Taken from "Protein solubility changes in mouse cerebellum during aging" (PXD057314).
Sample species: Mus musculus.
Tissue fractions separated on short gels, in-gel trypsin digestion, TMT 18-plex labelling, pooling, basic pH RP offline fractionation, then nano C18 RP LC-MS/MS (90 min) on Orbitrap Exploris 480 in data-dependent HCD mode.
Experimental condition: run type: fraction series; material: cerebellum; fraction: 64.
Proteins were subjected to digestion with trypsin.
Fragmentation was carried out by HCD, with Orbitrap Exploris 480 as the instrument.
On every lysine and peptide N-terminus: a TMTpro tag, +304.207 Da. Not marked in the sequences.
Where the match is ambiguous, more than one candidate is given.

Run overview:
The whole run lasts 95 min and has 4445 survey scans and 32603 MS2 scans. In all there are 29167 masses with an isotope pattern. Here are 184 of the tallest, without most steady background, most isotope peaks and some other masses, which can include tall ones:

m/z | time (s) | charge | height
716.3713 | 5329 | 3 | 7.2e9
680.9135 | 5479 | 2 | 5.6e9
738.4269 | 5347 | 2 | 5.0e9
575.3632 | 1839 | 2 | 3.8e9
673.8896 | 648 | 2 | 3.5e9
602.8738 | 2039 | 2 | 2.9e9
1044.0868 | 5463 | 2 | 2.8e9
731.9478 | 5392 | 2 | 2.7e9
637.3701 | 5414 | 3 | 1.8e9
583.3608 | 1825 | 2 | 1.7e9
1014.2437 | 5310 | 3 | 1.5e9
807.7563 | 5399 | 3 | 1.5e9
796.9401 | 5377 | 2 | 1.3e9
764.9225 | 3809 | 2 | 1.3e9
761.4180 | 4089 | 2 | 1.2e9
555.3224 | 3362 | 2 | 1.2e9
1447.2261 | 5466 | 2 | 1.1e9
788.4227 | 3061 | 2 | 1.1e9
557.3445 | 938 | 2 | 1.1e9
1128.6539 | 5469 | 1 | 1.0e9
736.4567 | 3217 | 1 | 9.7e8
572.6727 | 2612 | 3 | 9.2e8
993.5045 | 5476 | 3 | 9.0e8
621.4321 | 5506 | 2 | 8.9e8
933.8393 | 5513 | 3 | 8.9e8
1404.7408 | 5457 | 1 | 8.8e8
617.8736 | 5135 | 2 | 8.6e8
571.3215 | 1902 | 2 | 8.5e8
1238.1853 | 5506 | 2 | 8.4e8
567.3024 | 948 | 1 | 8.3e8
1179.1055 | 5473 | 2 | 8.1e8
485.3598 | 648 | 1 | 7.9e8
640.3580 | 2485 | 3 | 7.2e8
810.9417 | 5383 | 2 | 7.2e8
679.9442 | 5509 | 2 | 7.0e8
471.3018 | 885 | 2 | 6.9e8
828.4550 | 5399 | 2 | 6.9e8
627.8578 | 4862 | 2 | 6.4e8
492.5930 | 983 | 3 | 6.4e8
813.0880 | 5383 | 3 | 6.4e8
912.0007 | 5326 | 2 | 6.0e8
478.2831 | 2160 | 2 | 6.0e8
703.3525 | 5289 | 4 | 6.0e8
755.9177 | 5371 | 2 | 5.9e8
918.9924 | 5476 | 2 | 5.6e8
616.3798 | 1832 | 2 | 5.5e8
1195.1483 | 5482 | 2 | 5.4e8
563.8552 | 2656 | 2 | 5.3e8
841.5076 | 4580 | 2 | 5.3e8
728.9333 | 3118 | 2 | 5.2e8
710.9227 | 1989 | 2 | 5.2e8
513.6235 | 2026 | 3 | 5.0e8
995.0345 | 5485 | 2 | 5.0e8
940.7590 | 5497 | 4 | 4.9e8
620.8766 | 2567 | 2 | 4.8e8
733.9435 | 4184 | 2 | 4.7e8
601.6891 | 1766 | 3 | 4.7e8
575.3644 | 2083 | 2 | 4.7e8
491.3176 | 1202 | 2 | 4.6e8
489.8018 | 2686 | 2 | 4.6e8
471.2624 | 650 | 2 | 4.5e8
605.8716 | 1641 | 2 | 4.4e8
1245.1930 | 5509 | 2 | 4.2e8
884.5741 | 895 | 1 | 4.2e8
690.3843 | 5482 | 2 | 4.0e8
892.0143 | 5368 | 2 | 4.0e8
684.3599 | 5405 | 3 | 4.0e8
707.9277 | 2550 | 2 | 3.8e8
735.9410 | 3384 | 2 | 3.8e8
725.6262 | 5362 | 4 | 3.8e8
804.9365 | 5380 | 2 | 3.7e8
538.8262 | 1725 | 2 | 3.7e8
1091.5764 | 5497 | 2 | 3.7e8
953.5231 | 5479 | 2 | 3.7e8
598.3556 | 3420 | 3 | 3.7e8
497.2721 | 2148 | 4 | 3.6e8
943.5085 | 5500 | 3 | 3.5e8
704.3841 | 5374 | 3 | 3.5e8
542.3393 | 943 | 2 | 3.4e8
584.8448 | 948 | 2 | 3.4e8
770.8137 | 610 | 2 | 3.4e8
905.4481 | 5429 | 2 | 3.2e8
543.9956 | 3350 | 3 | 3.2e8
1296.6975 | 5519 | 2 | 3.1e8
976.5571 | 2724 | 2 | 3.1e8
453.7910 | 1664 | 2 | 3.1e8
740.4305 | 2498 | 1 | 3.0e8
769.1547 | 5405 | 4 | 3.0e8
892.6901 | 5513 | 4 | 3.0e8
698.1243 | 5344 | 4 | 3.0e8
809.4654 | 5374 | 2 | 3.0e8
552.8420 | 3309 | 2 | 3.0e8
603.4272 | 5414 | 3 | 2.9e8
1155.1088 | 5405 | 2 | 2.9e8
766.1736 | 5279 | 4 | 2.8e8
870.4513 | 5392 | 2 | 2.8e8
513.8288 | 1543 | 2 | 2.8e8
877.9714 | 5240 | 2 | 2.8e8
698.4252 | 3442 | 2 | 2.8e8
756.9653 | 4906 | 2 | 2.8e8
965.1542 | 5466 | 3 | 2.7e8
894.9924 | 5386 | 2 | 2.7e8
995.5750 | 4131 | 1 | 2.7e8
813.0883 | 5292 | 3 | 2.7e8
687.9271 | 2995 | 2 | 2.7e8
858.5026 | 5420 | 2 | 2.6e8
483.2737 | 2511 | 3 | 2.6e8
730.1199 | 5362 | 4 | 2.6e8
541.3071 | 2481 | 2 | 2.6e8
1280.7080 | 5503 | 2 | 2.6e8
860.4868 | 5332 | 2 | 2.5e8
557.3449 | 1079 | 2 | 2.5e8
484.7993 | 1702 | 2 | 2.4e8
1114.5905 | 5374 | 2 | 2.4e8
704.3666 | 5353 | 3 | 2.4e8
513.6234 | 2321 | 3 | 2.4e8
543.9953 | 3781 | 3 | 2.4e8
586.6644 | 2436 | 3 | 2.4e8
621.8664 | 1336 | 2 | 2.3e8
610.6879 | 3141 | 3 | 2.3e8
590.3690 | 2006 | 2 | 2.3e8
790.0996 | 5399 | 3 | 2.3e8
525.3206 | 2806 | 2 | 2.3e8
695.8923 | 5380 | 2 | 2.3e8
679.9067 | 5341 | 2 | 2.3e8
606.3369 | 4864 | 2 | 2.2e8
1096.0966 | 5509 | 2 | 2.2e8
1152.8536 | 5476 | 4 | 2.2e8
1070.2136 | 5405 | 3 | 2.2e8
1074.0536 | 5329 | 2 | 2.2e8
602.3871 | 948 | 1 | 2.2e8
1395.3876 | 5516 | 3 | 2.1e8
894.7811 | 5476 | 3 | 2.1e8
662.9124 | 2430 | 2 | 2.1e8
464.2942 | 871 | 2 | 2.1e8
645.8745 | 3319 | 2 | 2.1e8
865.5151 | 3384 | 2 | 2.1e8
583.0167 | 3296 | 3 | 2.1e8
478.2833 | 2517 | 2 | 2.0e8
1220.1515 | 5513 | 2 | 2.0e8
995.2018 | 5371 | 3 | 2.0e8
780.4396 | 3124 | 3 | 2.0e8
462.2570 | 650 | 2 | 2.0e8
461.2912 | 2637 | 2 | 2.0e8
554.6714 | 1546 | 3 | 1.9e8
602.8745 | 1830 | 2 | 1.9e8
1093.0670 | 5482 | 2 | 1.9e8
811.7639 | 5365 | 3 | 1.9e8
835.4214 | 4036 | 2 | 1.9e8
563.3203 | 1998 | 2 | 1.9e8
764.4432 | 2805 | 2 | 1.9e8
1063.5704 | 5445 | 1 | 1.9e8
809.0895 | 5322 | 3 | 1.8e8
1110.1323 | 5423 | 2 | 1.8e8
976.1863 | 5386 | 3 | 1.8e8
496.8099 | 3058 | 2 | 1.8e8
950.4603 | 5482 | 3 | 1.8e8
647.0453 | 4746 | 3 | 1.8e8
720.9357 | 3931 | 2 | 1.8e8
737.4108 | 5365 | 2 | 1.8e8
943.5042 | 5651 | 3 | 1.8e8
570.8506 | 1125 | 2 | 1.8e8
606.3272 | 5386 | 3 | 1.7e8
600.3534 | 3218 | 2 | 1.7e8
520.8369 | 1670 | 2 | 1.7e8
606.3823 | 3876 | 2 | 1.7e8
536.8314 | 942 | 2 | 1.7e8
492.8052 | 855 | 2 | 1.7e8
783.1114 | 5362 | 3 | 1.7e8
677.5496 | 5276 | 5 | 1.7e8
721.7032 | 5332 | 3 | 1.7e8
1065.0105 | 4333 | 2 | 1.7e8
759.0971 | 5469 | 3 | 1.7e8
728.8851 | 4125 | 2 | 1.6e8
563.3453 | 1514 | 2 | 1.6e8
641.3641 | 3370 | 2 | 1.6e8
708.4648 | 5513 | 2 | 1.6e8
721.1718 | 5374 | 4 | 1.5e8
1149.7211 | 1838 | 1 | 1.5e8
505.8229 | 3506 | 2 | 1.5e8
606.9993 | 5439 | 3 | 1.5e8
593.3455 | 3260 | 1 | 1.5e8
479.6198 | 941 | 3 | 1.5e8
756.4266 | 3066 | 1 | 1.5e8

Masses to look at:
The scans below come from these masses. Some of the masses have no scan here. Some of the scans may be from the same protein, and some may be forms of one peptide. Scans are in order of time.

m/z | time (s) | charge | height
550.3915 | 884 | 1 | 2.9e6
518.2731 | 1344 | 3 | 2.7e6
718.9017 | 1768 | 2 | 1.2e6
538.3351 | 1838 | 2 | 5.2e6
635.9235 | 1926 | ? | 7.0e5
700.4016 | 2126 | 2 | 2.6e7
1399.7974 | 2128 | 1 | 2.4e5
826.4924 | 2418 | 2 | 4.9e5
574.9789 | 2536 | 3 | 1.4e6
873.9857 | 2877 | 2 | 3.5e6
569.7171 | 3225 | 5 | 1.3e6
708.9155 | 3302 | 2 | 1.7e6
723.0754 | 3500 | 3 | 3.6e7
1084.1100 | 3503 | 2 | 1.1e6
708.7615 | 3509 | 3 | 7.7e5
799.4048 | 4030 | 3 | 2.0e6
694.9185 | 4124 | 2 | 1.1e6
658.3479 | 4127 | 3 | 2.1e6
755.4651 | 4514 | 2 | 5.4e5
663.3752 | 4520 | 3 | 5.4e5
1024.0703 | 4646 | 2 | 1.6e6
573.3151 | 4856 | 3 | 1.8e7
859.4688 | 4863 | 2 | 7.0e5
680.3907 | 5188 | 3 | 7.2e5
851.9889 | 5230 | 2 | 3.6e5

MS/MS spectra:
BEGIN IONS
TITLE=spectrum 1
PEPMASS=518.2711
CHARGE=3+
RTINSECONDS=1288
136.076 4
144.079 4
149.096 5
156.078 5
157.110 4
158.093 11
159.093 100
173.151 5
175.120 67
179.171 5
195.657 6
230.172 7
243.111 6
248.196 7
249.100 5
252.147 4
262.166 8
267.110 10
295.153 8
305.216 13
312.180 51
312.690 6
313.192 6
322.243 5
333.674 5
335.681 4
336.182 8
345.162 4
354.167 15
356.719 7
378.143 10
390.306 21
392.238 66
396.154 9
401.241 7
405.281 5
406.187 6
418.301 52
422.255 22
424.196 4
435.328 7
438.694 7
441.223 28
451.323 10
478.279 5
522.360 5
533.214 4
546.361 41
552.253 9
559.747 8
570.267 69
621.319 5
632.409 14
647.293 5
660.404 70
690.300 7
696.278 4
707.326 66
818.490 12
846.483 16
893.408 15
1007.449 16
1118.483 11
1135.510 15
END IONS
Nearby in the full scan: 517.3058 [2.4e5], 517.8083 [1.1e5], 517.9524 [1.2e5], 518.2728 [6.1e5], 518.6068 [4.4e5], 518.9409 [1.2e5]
Match: IQNWHEEHR
P(correct): 0.99
Source protein: Radixin (Rdx, P26043)
Annotated peaks: [(157.110, "y1-H2O"), (158.093, "y1-NH3"), (159.093, "immonium W"), (175.120, "y1"), (243.111, "int. QN"), (249.100, "int. HE-H2O"), (267.110, "int. HE"), (295.153, "y2-NH3"), (305.216, "tag ion"), (312.180, "y2"), (345.162, "y5-H2O^2"), (354.167, "y5^2"), (378.143, "int. HEE-H2O"), (390.306, "a1"), (396.154, "int. HEE"), (418.301, "b1"), (424.196, "y3-NH3"), (438.694, "y6-NH3^2"), (441.223, "y3"), (533.214, "int. HEEH"), (546.361, "b2"), (552.253, "y4-H2O"), (559.747, "y8-NH3^2"), (570.267, "y4"), (621.319, "b7^2"), (632.409, "a3"), (660.404, "b3"), (690.300, "y5-NH3"), (707.326, "y5"), (818.490, "a4"), (846.483, "b4"), (893.408, "y6"), (1007.449, "y7"), (1118.483, "y8-NH3"), (1135.510, "y8")]

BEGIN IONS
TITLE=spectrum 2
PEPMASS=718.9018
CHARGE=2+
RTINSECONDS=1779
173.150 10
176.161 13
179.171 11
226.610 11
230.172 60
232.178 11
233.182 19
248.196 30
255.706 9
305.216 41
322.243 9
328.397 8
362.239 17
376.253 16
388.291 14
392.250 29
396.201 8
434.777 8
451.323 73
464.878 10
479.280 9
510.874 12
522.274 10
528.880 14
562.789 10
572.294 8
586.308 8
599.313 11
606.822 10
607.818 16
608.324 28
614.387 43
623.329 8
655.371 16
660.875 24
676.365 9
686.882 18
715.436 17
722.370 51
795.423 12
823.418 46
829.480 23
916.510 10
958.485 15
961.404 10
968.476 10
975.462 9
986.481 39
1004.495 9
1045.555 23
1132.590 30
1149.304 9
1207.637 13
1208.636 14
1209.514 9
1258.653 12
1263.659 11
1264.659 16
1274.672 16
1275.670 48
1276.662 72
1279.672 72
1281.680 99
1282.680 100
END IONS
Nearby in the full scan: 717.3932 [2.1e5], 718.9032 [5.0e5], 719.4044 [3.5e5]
Match: SSENTYK
P(correct): 0.99
Source protein: Voltage-dependent R-type calcium channel subunit alpha-1E (Cacna1e, Q61290)
Annotated peaks: [(305.216, "tag ion"), (392.250, "b1"), (451.323, "y1"), (479.280, "b2"), (608.324, "b3"), (614.387, "y2"), (715.436, "y3"), (722.370, "b4"), (795.423, "a5"), (823.418, "b5"), (829.480, "y4"), (958.485, "a6"), (968.476, "b6-H2O"), (986.481, "b6"), (1045.555, "y6")]

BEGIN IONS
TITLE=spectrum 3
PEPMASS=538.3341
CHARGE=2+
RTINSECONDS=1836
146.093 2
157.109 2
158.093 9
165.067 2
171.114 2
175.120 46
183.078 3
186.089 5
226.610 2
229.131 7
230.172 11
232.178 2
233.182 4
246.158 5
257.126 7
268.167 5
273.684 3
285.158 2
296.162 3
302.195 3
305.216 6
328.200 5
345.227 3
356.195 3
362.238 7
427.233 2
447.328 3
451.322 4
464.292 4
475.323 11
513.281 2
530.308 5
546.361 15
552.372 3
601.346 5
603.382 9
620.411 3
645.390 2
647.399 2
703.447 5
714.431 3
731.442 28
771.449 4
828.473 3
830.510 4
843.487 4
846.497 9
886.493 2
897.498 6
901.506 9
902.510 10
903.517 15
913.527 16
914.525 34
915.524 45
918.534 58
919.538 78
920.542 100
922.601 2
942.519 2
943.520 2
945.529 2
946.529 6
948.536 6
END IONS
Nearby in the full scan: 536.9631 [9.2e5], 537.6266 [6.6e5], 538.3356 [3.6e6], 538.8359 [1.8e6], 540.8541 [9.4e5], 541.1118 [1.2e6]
Match: GIAGQVAR
P(correct): 0.99
Source protein: cAMP and cAMP-inhibited cGMP 3',5'-cyclic phosphodiesterase 10A (Pde10a, Q8CA95)
Annotated peaks: [(157.109, "y1-H2O"), (158.093, "y1-NH3"), (175.120, "y1"), (229.131, "y2-NH3"), (246.158, "y2"), (257.126, "int. AGQ"), (285.158, "int. GQV"), (305.216, "tag ion"), (328.200, "y3-NH3"), (345.227, "y3"), (356.195, "int. AGQV"), (362.238, "b1"), (447.328, "a2"), (475.323, "b2"), (513.281, "y5-NH3"), (530.308, "y5"), (546.361, "b3"), (601.346, "y6"), (603.382, "b4"), (703.447, "a5"), (714.431, "y7"), (731.442, "b5"), (830.510, "b6")]

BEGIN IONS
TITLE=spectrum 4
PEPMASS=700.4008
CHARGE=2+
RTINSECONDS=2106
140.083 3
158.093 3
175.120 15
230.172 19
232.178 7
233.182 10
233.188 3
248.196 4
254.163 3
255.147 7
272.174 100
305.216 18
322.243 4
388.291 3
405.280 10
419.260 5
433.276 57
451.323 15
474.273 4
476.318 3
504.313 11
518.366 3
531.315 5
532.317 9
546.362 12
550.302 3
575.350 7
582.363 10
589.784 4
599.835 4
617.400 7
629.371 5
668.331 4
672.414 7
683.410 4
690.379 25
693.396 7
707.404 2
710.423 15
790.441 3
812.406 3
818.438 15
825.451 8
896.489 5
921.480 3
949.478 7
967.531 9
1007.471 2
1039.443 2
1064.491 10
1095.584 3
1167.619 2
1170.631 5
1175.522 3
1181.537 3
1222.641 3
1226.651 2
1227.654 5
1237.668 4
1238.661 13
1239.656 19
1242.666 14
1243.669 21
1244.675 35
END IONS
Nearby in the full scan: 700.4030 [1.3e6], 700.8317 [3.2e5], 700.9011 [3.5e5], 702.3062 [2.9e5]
Match: QAADQMK
P(correct): 0.99
Source protein: Radixin (Rdx, P26043)
Annotated peaks: [(305.216, "tag ion"), (405.280, "a1"), (433.276, "b1"), (451.323, "y1"), (476.318, "a2"), (504.313, "b2"), (575.350, "b3"), (582.363, "y2"), (690.379, "b4"), (693.396, "y3-NH3"), (710.423, "y3"), (790.441, "a5"), (818.438, "b5"), (825.451, "y4"), (896.489, "y5"), (921.480, "a6"), (949.478, "b6"), (967.531, "y6")]

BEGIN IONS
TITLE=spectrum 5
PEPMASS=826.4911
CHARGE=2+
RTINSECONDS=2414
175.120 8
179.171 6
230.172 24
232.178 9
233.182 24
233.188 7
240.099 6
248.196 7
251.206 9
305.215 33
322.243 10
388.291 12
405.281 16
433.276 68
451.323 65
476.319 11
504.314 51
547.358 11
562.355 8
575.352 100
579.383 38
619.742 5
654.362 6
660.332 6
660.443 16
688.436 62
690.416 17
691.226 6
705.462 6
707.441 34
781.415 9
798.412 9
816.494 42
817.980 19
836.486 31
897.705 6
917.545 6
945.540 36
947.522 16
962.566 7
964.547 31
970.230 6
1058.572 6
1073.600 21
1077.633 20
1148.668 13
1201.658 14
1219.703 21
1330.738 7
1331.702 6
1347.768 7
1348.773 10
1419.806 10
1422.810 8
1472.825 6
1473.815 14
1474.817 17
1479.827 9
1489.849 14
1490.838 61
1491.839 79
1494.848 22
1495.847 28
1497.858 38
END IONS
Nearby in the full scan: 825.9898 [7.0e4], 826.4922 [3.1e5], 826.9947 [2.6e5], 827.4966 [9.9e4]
Match: QAAIQEQQK
P(correct): 0.99
Source protein: 5-azacytidine induced gene 1 (Cep131, B1AXI9)
Annotated peaks: [(305.215, "tag ion"), (405.281, "a1"), (433.276, "b1"), (451.323, "y1"), (476.319, "a2"), (504.314, "b2"), (547.358, "a3"), (562.355, "y2-NH3"), (575.352, "b3"), (579.383, "y2"), (660.443, "a4"), (688.436, "b4"), (690.416, "y3-NH3"), (707.441, "y3"), (816.494, "b5"), (817.980, "p-NH3^2"), (836.486, "y4"), (917.545, "a6"), (945.540, "b6"), (947.522, "y5-NH3"), (964.547, "y5"), (1073.600, "b7"), (1077.633, "y6"), (1148.668, "y7"), (1201.658, "b8"), (1219.703, "y8")]

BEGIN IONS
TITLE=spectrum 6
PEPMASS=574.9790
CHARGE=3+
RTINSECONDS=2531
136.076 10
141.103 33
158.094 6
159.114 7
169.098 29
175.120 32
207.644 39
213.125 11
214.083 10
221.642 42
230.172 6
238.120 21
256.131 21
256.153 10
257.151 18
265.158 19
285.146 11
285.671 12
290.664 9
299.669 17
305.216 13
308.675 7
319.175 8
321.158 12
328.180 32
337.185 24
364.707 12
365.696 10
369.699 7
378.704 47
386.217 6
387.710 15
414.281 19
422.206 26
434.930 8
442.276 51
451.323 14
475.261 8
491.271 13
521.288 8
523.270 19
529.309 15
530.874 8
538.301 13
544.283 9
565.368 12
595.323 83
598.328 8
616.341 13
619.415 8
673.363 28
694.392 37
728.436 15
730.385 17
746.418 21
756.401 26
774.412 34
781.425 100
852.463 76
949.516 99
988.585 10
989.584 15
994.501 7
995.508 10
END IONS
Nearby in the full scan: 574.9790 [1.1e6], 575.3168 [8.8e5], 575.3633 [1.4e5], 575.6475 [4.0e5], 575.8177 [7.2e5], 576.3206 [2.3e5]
Match: HSSGTPASVGSLYR
P(correct): 0.99
Source protein: Chromobox protein homolog 8 (Cbx8, Q9QXV1)
Annotated peaks: [(136.076, "immonium Y"), (141.103, "int. PA-CO"), (158.094, "y1-NH3"), (169.098, "int. PA"), (175.120, "y1"), (221.642, "b1^2"), (238.120, "int. GTP-H2O"), (256.131, "int. GTP"), (256.153, "b2-H2O^2"), (265.158, "b2^2"), (299.669, "b3-H2O^2"), (305.216, "tag ion"), (308.675, "b3^2"), (321.158, "y2-NH3"), (328.180, "b4-H2O^2"), (337.185, "b4^2"), (378.704, "b5-H2O^2"), (387.710, "b5^2"), (414.281, "a1"), (442.276, "b1"), (475.261, "y9^2"), (529.309, "b2"), (538.301, "y4"), (595.323, "y5"), (598.328, "b3-H2O"), (616.341, "b3"), (673.363, "b4"), (694.392, "y6"), (746.418, "a5"), (756.401, "b5-H2O"), (774.412, "b5"), (781.425, "y7"), (852.463, "y8"), (949.516, "y9")]

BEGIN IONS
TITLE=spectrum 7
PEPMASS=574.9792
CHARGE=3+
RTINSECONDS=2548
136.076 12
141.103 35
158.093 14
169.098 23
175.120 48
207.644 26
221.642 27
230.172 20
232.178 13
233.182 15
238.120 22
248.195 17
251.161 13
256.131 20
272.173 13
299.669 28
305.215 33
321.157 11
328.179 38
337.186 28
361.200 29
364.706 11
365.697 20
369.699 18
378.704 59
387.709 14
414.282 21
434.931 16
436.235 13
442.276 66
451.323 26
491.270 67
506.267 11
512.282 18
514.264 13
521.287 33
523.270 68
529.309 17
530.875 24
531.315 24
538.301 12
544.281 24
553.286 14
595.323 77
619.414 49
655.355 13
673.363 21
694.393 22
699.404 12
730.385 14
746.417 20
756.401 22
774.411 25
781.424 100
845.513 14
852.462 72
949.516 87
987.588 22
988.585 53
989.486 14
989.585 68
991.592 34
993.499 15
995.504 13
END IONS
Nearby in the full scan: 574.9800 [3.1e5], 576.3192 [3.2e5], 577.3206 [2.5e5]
Same precursor as scan 6 and at about the same time. Shared peaks include scan 6's b5^2, y1, y4, y5, y6, y7, y8 and y9.
Match: HSSGTPASVGSLYR
P(correct): 0.99
Source protein: Chromobox protein homolog 8 (Cbx8, Q9QXV1)
Annotated peaks: [(136.076, "immonium Y"), (141.103, "int. PA-CO"), (158.093, "y1-NH3"), (169.098, "int. PA"), (175.120, "y1"), (221.642, "b1^2"), (238.120, "int. GTP-H2O"), (256.131, "int. GTP"), (299.669, "b3-H2O^2"), (305.215, "tag ion"), (321.157, "y2-NH3"), (328.179, "b4-H2O^2"), (337.186, "b4^2"), (378.704, "b5-H2O^2"), (387.709, "b5^2"), (414.282, "a1"), (436.235, "b6^2"), (442.276, "b1"), (506.267, "b8-H2O^2"), (529.309, "b2"), (538.301, "y4"), (595.323, "y5"), (655.355, "b4-H2O"), (673.363, "b4"), (694.393, "y6"), (746.417, "a5"), (756.401, "b5-H2O"), (774.411, "b5"), (781.424, "y7"), (852.462, "y8"), (949.516, "y9")]

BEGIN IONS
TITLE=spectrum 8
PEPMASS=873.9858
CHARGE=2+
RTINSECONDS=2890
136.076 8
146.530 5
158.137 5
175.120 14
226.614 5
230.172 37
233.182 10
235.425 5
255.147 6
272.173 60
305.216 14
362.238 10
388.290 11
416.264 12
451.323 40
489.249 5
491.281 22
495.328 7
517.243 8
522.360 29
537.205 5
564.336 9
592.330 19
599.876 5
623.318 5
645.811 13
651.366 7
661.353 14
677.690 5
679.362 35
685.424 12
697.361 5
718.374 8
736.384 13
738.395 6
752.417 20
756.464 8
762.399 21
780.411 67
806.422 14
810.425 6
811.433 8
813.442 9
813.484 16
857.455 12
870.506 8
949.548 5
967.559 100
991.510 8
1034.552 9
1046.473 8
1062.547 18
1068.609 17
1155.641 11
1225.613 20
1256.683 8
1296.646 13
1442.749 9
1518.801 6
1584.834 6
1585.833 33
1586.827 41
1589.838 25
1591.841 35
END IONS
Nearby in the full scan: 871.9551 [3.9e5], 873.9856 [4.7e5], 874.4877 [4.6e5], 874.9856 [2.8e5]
Match: GETSTPGGAYAK
P(correct): 0.99
Source protein: G-protein coupled receptor-associated sorting protein 1 (Gprasp1, Q5U4C1)
Annotated peaks: [(136.076, "immonium Y"), (305.216, "tag ion"), (362.238, "b1"), (451.323, "y1"), (491.281, "b2"), (517.243, "int. PGGAYA"), (522.360, "y2"), (564.336, "a3"), (592.330, "b3"), (651.366, "a4"), (661.353, "b4-H2O"), (679.362, "b4"), (685.424, "y3"), (752.417, "a5"), (756.464, "y4"), (762.399, "b5-H2O"), (780.411, "b5"), (813.484, "y5"), (870.506, "y6"), (967.559, "y7"), (991.510, "b8"), (1034.552, "a9"), (1062.547, "b9"), (1068.609, "y8"), (1155.641, "y9"), (1225.613, "b10"), (1256.683, "y10"), (1296.646, "b11")]

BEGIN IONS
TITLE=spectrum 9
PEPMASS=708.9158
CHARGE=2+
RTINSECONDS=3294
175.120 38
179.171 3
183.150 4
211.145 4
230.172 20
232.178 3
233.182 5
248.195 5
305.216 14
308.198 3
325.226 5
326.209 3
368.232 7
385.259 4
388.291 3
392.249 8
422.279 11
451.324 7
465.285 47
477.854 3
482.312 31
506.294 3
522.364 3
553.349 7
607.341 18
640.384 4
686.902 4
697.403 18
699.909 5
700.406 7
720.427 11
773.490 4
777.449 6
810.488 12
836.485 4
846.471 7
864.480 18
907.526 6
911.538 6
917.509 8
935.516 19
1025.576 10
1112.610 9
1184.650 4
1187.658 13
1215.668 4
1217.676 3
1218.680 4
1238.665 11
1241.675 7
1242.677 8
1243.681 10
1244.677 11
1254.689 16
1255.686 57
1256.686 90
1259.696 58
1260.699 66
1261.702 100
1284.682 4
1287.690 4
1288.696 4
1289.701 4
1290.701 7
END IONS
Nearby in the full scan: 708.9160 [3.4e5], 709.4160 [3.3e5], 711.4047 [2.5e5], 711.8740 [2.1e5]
Match: SNTIGSAPPLR
P(correct): 0.99
Source protein: Voltage-dependent R-type calcium channel subunit alpha-1E (Cacna1e, Q61290)
Annotated peaks: [(175.120, "y1"), (305.216, "tag ion"), (308.198, "int. PPL"), (368.232, "y3-NH3"), (385.259, "y3"), (392.249, "b1"), (465.285, "y4-NH3"), (482.312, "y4"), (506.294, "b2"), (553.349, "y5"), (607.341, "b3"), (640.384, "y6"), (697.403, "y7"), (699.909, "p-H2O^2"), (700.406, "p-NH3^2"), (720.427, "b4"), (777.449, "b5"), (810.488, "y8"), (836.485, "a6"), (846.471, "b6-H2O"), (864.480, "b6"), (907.526, "a7"), (911.538, "y9"), (917.509, "b7-H2O"), (935.516, "b7"), (1025.576, "y10")]

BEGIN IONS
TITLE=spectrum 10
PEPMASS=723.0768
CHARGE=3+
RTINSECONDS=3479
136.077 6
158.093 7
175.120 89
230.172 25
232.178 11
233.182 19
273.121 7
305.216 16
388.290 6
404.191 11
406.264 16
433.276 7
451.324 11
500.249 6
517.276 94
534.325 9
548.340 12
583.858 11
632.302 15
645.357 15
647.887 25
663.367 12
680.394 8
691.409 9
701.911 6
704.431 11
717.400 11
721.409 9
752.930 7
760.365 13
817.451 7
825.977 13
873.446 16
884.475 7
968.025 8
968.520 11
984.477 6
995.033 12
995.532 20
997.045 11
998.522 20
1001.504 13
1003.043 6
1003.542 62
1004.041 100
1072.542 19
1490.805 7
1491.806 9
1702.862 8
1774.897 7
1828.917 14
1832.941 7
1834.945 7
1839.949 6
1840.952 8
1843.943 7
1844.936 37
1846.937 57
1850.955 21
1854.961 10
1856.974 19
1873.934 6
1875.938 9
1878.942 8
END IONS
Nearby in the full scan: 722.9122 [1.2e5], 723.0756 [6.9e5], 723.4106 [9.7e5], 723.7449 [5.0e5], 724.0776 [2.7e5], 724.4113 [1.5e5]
Match: TQEKAQLQDLNDR
P(correct): 0.99
Source protein: Neurofilament light polypeptide (Nefl, P08551)
Annotated peaks: [(158.093, "y1-NH3"), (175.120, "y1"), (273.121, "y2-NH3"), (305.216, "tag ion"), (404.191, "y3"), (406.264, "b1"), (500.249, "y4-NH3"), (517.276, "y4"), (534.325, "b2"), (548.340, "b4^2"), (583.858, "b5^2"), (632.302, "y5"), (645.357, "b3-H2O"), (647.887, "b6^2"), (663.367, "b3"), (704.431, "b7^2"), (717.400, "p-NH3^3"), (752.930, "y10^2"), (760.365, "y6"), (817.451, "y11^2"), (825.977, "b9^2"), (873.446, "y7"), (984.477, "y8-NH3"), (997.045, "b12^2"), (1001.504, "y8"), (1072.542, "y9")]

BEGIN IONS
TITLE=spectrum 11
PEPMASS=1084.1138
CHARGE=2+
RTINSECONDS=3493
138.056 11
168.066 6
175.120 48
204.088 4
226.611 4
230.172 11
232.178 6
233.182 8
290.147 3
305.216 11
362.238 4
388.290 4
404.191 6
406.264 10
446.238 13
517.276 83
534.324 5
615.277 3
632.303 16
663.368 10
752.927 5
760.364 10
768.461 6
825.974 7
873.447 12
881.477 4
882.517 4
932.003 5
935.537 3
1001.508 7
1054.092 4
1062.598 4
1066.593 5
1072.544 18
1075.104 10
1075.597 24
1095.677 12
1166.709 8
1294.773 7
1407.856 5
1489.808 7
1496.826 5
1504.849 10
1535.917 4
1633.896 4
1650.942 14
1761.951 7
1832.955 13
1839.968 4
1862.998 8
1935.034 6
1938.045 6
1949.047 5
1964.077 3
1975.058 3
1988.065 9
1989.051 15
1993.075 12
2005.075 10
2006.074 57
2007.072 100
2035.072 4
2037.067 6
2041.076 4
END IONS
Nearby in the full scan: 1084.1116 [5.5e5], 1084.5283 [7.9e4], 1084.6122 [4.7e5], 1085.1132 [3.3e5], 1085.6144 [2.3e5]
The same neutral mass as scan 10, in a different charge state and at about the same time. Recurring here: scan 10's y3, y4, y5, y6, y7, y8, y9 and y10^2.
Match: TQEKAQLQDLNDR
P(correct): 0.99
Source protein: Neurofilament light polypeptide (Nefl, P08551)
Annotated peaks: [(175.120, "y1"), (290.147, "y2"), (305.216, "tag ion"), (404.191, "y3"), (406.264, "b1"), (517.276, "y4"), (534.324, "b2"), (615.277, "y5-NH3"), (632.303, "y5"), (663.368, "b3"), (752.927, "y10^2"), (760.364, "y6"), (768.461, "b8^2"), (825.974, "b9^2"), (873.447, "y7"), (881.477, "y12^2"), (882.517, "b10^2"), (1001.508, "y8"), (1072.544, "y9"), (1075.104, "p-H2O^2"), (1075.597, "p-NH3^2"), (1095.677, "b4"), (1166.709, "b5"), (1294.773, "b6"), (1407.856, "b7"), (1504.849, "y10"), (1535.917, "b8"), (1633.896, "y11"), (1650.942, "b9"), (1761.951, "y12")]

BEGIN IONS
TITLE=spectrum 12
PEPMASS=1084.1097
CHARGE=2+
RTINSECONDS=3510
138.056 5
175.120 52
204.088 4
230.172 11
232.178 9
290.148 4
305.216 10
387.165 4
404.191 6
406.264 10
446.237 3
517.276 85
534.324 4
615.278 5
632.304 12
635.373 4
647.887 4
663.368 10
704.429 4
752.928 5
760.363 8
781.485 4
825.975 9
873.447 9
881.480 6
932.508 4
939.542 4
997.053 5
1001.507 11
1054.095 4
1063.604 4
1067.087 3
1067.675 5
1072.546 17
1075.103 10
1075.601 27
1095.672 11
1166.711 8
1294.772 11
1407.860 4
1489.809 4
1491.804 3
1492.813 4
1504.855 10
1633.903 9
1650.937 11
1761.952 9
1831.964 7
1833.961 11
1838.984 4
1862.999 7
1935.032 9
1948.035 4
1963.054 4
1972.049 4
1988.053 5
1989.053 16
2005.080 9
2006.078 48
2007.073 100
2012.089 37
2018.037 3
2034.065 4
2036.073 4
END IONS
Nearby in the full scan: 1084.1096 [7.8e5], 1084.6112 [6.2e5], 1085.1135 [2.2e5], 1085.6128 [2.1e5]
The same neutral mass as scan 10, in a different charge state. The peaks in common include that scan's y3, y4, y5, y6, y7, y8, y9 and y10^2.
Match: TQEKAQLQDLNDR
P(correct): 0.99
Source protein: Neurofilament light polypeptide (Nefl, P08551)
Annotated peaks: [(175.120, "y1"), (290.148, "y2"), (305.216, "tag ion"), (387.165, "y3-NH3"), (404.191, "y3"), (406.264, "b1"), (517.276, "y4"), (534.324, "b2"), (615.278, "y5-NH3"), (632.304, "y5"), (635.373, "a3"), (647.887, "b6^2"), (663.368, "b3"), (704.429, "b7^2"), (752.928, "y10^2"), (760.363, "y6"), (825.975, "b9^2"), (873.447, "y7"), (881.480, "y12^2"), (939.542, "b11^2"), (997.053, "b12^2"), (1001.507, "y8"), (1067.675, "a4"), (1072.546, "y9"), (1075.103, "p-H2O^2"), (1075.601, "p-NH3^2"), (1095.672, "b4"), (1166.711, "b5"), (1294.772, "b6"), (1407.860, "b7"), (1504.855, "y10"), (1633.903, "y11"), (1650.937, "b9"), (1761.952, "y12")]

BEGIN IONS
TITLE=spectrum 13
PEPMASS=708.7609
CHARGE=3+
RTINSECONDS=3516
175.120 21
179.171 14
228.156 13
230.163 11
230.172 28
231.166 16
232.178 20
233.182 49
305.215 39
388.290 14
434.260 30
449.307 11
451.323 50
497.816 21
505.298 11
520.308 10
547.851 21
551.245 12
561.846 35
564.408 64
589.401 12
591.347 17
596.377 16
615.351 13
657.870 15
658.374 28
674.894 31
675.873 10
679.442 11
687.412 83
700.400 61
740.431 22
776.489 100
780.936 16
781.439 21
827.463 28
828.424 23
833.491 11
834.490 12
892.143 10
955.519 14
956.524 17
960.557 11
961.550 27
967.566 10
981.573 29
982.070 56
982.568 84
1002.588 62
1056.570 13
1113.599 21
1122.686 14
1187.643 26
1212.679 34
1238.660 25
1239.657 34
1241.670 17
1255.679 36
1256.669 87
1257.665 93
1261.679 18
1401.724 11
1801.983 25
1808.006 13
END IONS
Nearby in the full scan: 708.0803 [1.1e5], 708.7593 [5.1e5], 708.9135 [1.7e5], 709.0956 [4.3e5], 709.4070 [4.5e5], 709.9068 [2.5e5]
Match: EAGKQPEPDLK
P(correct): 0.99
Source protein: Inter-alpha-trypsin inhibitor heavy chain H5 (Itih5, Q8BJD1)
Annotated peaks: [(305.215, "tag ion"), (434.260, "b1"), (451.323, "y1"), (497.816, "b4^2"), (505.298, "b2"), (561.846, "b5^2"), (564.408, "y2"), (674.894, "b7^2"), (679.442, "y3"), (776.489, "y4"), (780.936, "b9^2"), (781.439, "b9^2 isotope"), (1002.588, "y6"), (1122.686, "b5")]

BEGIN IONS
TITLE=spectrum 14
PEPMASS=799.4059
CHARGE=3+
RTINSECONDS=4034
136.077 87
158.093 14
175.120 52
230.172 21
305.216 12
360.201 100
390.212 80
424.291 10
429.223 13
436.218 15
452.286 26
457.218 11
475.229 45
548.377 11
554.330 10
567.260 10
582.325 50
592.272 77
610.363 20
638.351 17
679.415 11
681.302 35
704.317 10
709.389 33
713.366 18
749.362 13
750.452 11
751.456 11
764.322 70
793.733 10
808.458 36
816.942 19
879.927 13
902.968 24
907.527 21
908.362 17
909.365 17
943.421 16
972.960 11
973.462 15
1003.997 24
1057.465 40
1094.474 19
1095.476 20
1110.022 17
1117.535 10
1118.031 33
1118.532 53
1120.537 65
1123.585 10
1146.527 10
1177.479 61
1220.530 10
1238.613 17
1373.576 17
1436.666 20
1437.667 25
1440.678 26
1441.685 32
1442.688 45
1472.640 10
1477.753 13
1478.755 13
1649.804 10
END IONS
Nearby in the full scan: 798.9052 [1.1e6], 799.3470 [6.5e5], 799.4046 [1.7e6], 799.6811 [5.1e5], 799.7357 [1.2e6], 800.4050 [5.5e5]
Match: FGEAVVVGRPGSGDGDSDQSR
P(correct): 0.99
Source protein: Voltage-dependent R-type calcium channel subunit alpha-1E (Cacna1e, Q61290)
Annotated peaks: [(158.093, "y1-NH3"), (175.120, "y1"), (305.216, "tag ion"), (390.212, "y3"), (424.291, "a1"), (452.286, "b1"), (592.272, "y5"), (610.363, "b9^2"), (638.351, "b3"), (709.389, "b4"), (764.322, "y7"), (793.733, "p-NH3^3"), (808.458, "b5"), (816.942, "b14^2"), (879.927, "y18^2"), (902.968, "b16^2"), (907.527, "b6"), (972.960, "y20^2"), (973.462, "y20^2 isotope"), (1003.997, "b18^2"), (1177.479, "y12"), (1373.576, "y14-NH3"), (1472.640, "y15-NH3")]

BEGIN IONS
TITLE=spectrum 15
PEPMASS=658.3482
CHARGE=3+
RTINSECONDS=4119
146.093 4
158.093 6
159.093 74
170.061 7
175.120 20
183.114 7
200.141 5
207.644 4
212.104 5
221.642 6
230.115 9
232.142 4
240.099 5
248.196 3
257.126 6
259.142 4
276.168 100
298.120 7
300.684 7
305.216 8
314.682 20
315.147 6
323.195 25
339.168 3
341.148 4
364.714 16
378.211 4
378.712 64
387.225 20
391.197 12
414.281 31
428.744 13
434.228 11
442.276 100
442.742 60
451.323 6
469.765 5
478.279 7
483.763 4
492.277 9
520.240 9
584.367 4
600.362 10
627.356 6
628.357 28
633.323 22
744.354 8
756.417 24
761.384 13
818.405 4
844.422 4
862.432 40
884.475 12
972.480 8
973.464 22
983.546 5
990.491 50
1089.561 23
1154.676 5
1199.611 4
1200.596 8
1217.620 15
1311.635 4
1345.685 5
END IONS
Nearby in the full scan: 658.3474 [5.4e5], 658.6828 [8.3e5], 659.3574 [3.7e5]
Match: HWQQVQTQLEDTR
P(correct): 0.99
Source protein: Zinc finger RNA binding protein 2 (Zfr2, E9Q5M4)
Annotated peaks: [(158.093, "y1-NH3"), (159.093, "immonium W"), (175.120, "y1"), (212.104, "int. QT-H2O"), (221.642, "b1^2"), (230.115, "int. QT"), (257.126, "int. QQ"), (259.142, "y2-NH3"), (276.168, "y2"), (305.216, "tag ion"), (314.682, "b2^2"), (315.147, "int. WQ"), (378.712, "b3^2"), (391.197, "y3"), (414.281, "a1"), (434.228, "b4-NH3^2"), (442.276, "b1"), (442.742, "b4^2"), (483.763, "b5-NH3^2"), (492.277, "b5^2"), (520.240, "y4"), (600.362, "a2"), (628.357, "b2"), (633.323, "y5"), (744.354, "y6-NH3"), (756.417, "b3"), (761.384, "y6"), (844.422, "y7-H2O"), (862.432, "y7"), (884.475, "b4"), (972.480, "y8-H2O"), (973.464, "y8-NH3"), (983.546, "b5"), (990.491, "y8"), (1089.561, "y9"), (1199.611, "y10-H2O"), (1200.596, "y10-NH3"), (1217.620, "y10"), (1345.685, "y11")]

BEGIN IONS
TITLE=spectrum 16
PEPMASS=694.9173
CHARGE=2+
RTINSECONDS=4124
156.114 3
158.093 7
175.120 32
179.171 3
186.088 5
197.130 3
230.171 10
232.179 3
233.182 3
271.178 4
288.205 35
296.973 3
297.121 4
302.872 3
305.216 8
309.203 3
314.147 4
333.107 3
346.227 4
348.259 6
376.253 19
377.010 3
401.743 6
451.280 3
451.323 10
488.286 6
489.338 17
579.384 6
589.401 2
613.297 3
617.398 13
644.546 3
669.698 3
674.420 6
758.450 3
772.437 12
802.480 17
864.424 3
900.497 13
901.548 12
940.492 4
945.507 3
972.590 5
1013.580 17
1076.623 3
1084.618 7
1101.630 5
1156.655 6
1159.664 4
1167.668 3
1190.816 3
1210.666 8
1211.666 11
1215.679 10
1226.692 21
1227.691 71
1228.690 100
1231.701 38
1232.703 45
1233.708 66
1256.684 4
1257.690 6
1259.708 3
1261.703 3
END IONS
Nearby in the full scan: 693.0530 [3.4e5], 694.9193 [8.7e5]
Match: ALQGQVAELR
P(correct): 0.99
Source protein: Rho GTPase-activating protein 22 (Arhgap22, Q8BL80)
Annotated peaks: [(158.093, "y1-NH3"), (175.120, "y1"), (271.178, "y2-NH3"), (288.205, "y2"), (305.216, "tag ion"), (314.147, "int. QGQ"), (348.259, "a1"), (376.253, "b1"), (488.286, "y4"), (489.338, "b2"), (589.401, "a3"), (617.398, "b3"), (674.420, "b4"), (772.437, "y7"), (802.480, "b5"), (900.497, "y8"), (901.548, "b6"), (972.590, "b7"), (1013.580, "y9"), (1101.630, "b8")]

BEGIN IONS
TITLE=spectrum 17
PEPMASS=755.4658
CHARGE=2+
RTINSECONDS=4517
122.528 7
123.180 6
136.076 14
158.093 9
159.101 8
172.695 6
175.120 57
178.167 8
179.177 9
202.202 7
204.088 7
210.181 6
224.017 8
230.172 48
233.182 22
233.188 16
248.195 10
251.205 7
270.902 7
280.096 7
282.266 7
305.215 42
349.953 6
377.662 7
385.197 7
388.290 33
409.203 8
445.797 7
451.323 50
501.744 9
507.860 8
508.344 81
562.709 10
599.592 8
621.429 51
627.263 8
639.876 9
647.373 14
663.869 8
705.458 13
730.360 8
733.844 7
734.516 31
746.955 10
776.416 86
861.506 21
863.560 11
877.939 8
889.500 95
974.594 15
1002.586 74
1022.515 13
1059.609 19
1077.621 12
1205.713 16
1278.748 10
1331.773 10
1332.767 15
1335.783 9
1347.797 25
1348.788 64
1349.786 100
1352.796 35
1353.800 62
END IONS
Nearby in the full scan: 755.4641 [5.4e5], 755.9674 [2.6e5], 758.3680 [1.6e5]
Match: LNDELLGK
P(correct): 0.95
Source protein: AT-rich interactive domain-containing protein 4A (Arid4a, F8VPQ2)
Annotated peaks: [(305.215, "tag ion"), (451.323, "y1"), (508.344, "y2"), (621.429, "y3"), (647.373, "b3"), (734.516, "y4"), (746.955, "p-NH3^2"), (776.416, "b4"), (861.506, "a5"), (863.560, "y5"), (889.500, "b5"), (974.594, "a6"), (1002.586, "b6"), (1059.609, "b7")]

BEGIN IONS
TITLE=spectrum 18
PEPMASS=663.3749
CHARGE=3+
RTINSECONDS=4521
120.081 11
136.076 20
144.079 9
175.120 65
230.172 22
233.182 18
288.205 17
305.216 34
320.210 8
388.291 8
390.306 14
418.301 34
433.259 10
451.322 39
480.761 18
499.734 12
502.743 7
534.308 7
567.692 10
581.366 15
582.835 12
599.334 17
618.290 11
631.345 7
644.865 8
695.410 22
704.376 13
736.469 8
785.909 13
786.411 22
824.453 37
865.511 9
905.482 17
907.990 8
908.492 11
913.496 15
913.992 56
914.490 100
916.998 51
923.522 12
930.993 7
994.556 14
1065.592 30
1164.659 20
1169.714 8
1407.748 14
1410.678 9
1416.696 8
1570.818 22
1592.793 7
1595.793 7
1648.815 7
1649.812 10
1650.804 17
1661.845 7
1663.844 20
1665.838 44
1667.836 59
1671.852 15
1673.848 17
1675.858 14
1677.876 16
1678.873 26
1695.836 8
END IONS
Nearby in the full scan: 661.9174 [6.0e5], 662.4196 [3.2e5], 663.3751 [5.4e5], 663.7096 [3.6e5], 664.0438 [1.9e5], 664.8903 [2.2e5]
Match: LYNEVAEEKER
P(correct): 0.99
Source protein: 5-azacytidine induced gene 1 (Cep131, B1AXI9)
Annotated peaks: [(136.076, "immonium Y"), (175.120, "y1"), (305.216, "tag ion"), (390.306, "a1"), (418.301, "b1"), (433.259, "y4^2"), (581.366, "b2"), (582.835, "y7^2"), (695.410, "b3"), (704.376, "y9^2"), (736.469, "y3"), (785.909, "y10^2"), (786.411, "y10^2 isotope"), (824.453, "b4"), (865.511, "y4"), (923.522, "b5"), (994.556, "b6"), (1065.592, "y6"), (1164.659, "y7"), (1407.748, "y9"), (1570.818, "y10")]

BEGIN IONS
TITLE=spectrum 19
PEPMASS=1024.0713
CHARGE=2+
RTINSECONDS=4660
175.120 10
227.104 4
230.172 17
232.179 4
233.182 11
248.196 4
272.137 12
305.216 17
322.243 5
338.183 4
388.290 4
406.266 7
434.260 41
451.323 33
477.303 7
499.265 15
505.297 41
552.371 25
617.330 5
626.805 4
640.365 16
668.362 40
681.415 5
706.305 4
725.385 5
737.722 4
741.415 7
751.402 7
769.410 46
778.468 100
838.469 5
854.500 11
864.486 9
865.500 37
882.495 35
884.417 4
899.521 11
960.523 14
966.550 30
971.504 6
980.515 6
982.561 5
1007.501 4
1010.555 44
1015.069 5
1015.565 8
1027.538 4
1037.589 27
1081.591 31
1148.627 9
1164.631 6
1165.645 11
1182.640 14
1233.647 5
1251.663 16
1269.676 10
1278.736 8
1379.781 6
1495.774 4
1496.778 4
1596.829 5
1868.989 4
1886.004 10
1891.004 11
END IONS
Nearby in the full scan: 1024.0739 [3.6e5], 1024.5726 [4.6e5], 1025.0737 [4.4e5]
Match: EAYTLQATSPETK
P(correct): 0.99
Source protein: Rho guanine nucleotide exchange factor 40 (Arhgef40, Q3UPH7)
Annotated peaks: [(227.104, "int. PE"), (305.216, "tag ion"), (406.266, "a1"), (434.260, "b1"), (451.323, "y1"), (477.303, "a2"), (505.297, "b2"), (552.371, "y2"), (640.365, "a3"), (668.362, "b3"), (681.415, "y3"), (741.415, "a4"), (751.402, "b4-H2O"), (769.410, "b4"), (778.468, "y4"), (854.500, "a5"), (864.486, "b5-H2O"), (865.500, "y5"), (882.495, "b5"), (966.550, "y6"), (982.561, "a6"), (1010.555, "b6"), (1015.069, "p-H2O^2"), (1015.565, "p-NH3^2"), (1037.589, "y7"), (1081.591, "b7"), (1148.627, "y8-NH3"), (1164.631, "b8-H2O"), (1165.645, "y8"), (1182.640, "b8"), (1251.663, "b9-H2O"), (1269.676, "b9"), (1278.736, "y9"), (1379.781, "y10"), (1495.774, "b11"), (1496.778, "b11 isotope"), (1596.829, "b12")]

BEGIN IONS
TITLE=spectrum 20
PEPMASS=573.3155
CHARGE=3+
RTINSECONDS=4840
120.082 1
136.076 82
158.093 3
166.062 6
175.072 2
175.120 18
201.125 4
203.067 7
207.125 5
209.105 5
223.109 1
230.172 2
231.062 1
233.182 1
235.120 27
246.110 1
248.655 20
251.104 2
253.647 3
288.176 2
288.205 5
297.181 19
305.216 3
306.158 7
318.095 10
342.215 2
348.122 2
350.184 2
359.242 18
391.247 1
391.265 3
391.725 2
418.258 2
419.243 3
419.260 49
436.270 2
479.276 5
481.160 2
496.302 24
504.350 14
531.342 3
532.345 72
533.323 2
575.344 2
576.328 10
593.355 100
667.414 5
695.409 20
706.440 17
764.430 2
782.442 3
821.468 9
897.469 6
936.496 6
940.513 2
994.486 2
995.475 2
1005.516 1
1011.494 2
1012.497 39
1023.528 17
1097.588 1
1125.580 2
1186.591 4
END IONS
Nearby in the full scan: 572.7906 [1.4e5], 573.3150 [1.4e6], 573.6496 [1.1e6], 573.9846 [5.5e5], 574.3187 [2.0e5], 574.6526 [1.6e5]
Match: NLYSDDIPHALR
P(correct): 0.99
Source protein: Eukaryotic translation initiation factor 3 subunit E (Eif3e, P60229)
Annotated peaks: [(136.076, "immonium Y"), (158.093, "y1-NH3"), (175.072, "int. SD-CO"), (175.120, "y1"), (203.067, "int. SD"), (207.125, "int. PH-CO"), (209.105, "int. HA"), (223.109, "int. YS-CO"), (231.062, "int. DD"), (235.120, "int. PH"), (248.655, "y4^2"), (251.104, "int. YS"), (288.205, "y2"), (297.181, "y5^2"), (305.216, "tag ion"), (306.158, "int. PHA"), (318.095, "int. SDD"), (342.215, "y3-NH3"), (359.242, "y3"), (391.265, "a1"), (419.243, "int. IPHA"), (419.260, "b1"), (479.276, "y4-NH3"), (481.160, "int. YSDD"), (496.302, "y4"), (504.350, "a2"), (532.345, "b2"), (576.328, "y5-NH3"), (593.355, "y5"), (667.414, "a3"), (695.409, "b3"), (706.440, "y6"), (764.430, "b4-H2O"), (782.442, "b4"), (821.468, "y7"), (897.469, "b5"), (936.496, "y8"), (994.486, "b6-H2O"), (995.475, "b6-NH3"), (1005.516, "y9-H2O"), (1012.497, "b6"), (1023.528, "y9"), (1097.588, "a7"), (1125.580, "b7"), (1186.591, "y10")]

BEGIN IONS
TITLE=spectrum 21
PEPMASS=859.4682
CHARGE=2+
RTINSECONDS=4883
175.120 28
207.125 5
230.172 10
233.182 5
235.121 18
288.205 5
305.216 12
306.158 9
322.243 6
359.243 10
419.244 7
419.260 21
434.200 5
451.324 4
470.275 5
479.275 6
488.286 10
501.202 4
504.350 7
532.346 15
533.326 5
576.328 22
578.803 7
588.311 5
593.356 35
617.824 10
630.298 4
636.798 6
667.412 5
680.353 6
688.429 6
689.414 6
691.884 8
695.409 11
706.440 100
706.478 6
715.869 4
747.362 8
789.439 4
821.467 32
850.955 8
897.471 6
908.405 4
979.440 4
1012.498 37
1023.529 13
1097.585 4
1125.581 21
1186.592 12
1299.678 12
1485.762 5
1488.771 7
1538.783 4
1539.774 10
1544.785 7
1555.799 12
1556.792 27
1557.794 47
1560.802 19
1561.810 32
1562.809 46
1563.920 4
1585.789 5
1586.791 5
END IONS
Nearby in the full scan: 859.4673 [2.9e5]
The same neutral mass as scan 20, in a different charge state. Recurring here: that scan's y1, y2, y3, y5, y6, y7, y9 and y10.
Match: NLYSDDIPHALR
P(correct): 0.99
Source protein: Eukaryotic translation initiation factor 3 subunit E (Eif3e, P60229)
Annotated peaks: [(175.120, "y1"), (207.125, "int. PH-CO"), (235.121, "int. PH"), (288.205, "y2"), (305.216, "tag ion"), (306.158, "int. PHA"), (359.243, "y3"), (419.244, "int. IPHA"), (419.260, "b1"), (479.275, "y4-NH3"), (504.350, "a2"), (532.346, "b2"), (576.328, "y5-NH3"), (593.356, "y5"), (667.412, "a3"), (680.353, "b9^2"), (689.414, "y6-NH3"), (695.409, "b3"), (706.440, "y6"), (715.869, "b10^2"), (821.467, "y7"), (850.955, "p-NH3^2"), (897.471, "b5"), (1012.498, "b6"), (1023.529, "y9"), (1097.585, "a7"), (1125.581, "b7"), (1186.592, "y10"), (1299.678, "y11")]

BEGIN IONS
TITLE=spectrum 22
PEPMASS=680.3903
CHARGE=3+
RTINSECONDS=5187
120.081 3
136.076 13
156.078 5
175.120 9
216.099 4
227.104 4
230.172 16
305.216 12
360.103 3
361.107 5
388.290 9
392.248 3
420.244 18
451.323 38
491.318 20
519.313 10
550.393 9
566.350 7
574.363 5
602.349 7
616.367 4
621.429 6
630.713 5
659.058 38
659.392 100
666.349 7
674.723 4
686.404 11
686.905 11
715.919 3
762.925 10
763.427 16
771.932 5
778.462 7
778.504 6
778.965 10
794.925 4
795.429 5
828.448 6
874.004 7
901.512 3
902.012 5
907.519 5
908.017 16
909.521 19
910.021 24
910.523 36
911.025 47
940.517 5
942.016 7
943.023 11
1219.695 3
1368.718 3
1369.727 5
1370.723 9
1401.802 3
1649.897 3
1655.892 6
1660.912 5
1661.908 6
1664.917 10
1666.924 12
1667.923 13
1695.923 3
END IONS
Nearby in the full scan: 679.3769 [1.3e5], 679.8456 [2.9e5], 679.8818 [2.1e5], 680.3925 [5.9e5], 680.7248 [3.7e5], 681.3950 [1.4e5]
Match: DVM(ox)PEVNRVLDK
P(correct): 0.99
Source protein: Glucose-6-phosphate isomerase (Gpi, P06745)
Annotated peaks: [(305.216, "tag ion"), (392.248, "a1"), (420.244, "b1"), (451.323, "y1"), (491.318, "a2"), (519.313, "b2"), (566.350, "y2"), (574.363, "y7^2"), (602.349, "b3-CH4SO"), (659.058, "p-CH4SO^3"), (666.349, "b3"), (778.504, "y4"), (794.925, "b11^2"), (795.429, "b11^2 isotope"), (828.448, "b5-CH4SO")]

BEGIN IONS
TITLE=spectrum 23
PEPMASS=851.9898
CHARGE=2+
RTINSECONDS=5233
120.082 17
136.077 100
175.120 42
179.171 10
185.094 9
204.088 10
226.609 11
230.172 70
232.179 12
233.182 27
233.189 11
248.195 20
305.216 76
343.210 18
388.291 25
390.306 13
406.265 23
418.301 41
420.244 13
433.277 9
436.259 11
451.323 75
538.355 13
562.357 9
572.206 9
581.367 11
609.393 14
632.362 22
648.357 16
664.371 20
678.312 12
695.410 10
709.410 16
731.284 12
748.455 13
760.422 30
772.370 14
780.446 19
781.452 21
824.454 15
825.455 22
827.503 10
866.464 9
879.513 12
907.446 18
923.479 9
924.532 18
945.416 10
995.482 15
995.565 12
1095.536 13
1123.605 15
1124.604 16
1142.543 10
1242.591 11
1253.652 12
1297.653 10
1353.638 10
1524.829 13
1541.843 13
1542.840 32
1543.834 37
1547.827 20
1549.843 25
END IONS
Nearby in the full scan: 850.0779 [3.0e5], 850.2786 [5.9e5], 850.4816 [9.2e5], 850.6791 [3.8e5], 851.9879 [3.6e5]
Against scan 18, this peptide measures about 285.14 Da lighter. The peaks in common include scan 18's b1, b2, b3 and b4. Moved by the same mass: that scan's y3 to 451.323 (y1 here), y6 to 780.446 (y4 here), y7 to 879.513 (y5 here).
Match: LYNEVAEEK
P(correct): 0.90
Source protein: 5-azacytidine induced gene 1 (Cep131, B1AXI9)
Annotated peaks: [(136.077, "immonium Y"), (305.216, "tag ion"), (390.306, "a1"), (418.301, "b1"), (451.323, "y1"), (562.357, "y2-H2O"), (581.367, "b2"), (695.410, "b3"), (709.410, "y3"), (780.446, "y4"), (824.454, "b4"), (879.513, "y5"), (1123.605, "b7"), (1124.604, "b7 isotope")]

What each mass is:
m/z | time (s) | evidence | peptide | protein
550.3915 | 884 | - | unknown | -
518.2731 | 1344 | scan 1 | IQNWHEEHR | Rdx
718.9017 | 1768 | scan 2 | SSENTYK | Cacna1e
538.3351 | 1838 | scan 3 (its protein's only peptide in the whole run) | GIAGQVAR | Pde10a (rests on one peptide)
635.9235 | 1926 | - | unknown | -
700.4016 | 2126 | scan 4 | QAADQMK | Rdx
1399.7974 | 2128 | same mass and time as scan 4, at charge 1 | QAADQMK | Rdx
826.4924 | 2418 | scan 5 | QAAIQEQQK | Cep131
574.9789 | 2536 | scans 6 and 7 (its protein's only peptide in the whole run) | HSSGTPASVGSLYR | Cbx8 (rests on one peptide)
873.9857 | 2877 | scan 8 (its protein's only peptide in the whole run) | GETSTPGGAYAK | Gprasp1 (rests on one peptide)
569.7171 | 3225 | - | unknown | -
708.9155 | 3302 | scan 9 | SNTIGSAPPLR | Cacna1e
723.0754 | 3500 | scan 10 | TQEKAQLQDLNDR | Nefl
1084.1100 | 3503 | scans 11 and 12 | TQEKAQLQDLNDR | Nefl
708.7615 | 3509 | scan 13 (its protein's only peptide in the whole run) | EAGKQPEPDLK | Itih5 (rests on one peptide)
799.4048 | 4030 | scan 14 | FGEAVVVGRPGSGDGDSDQSR | Cacna1e
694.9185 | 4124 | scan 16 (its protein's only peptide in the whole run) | ALQGQVAELR | Arhgap22 (rests on one peptide)
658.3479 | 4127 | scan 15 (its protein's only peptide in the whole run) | HWQQVQTQLEDTR | Zfr2 (rests on one peptide)
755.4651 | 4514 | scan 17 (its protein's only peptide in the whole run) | LNDELLGK | Arid4a (rests on one peptide)
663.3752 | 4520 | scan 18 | LYNEVAEEKER | Cep131
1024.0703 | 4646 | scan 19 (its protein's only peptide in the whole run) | EAYTLQATSPETK | Arhgef40 (rests on one peptide)
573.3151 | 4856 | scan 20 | NLYSDDIPHALR | Eif3e
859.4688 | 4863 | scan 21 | NLYSDDIPHALR | Eif3e
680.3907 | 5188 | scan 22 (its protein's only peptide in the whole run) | DVM(ox)PEVNRVLDK | Gpi (rests on one peptide)
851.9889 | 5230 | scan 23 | LYNEVAEEK | Cep131

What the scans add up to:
- Scans 1 and 4: 2 peptides of Radixin (Rdx, P26043). These scans cover residues 172-180 and 406-412 of its 583 residues.
- Scans 2, 9 and 14: 3 peptides of Voltage-dependent R-type calcium channel subunit alpha-1E (Cacna1e, Q61290). These scans cover residues 4-24, 2002-2008 and 2223-2233 of its 2272 residues.
- Scans 5, 18 and 23: 3 peptides of 5-azacytidine induced gene 1 (Cep131, B1AXI9). These scans cover residues 331-339 and 772-782 of its 1059 residues.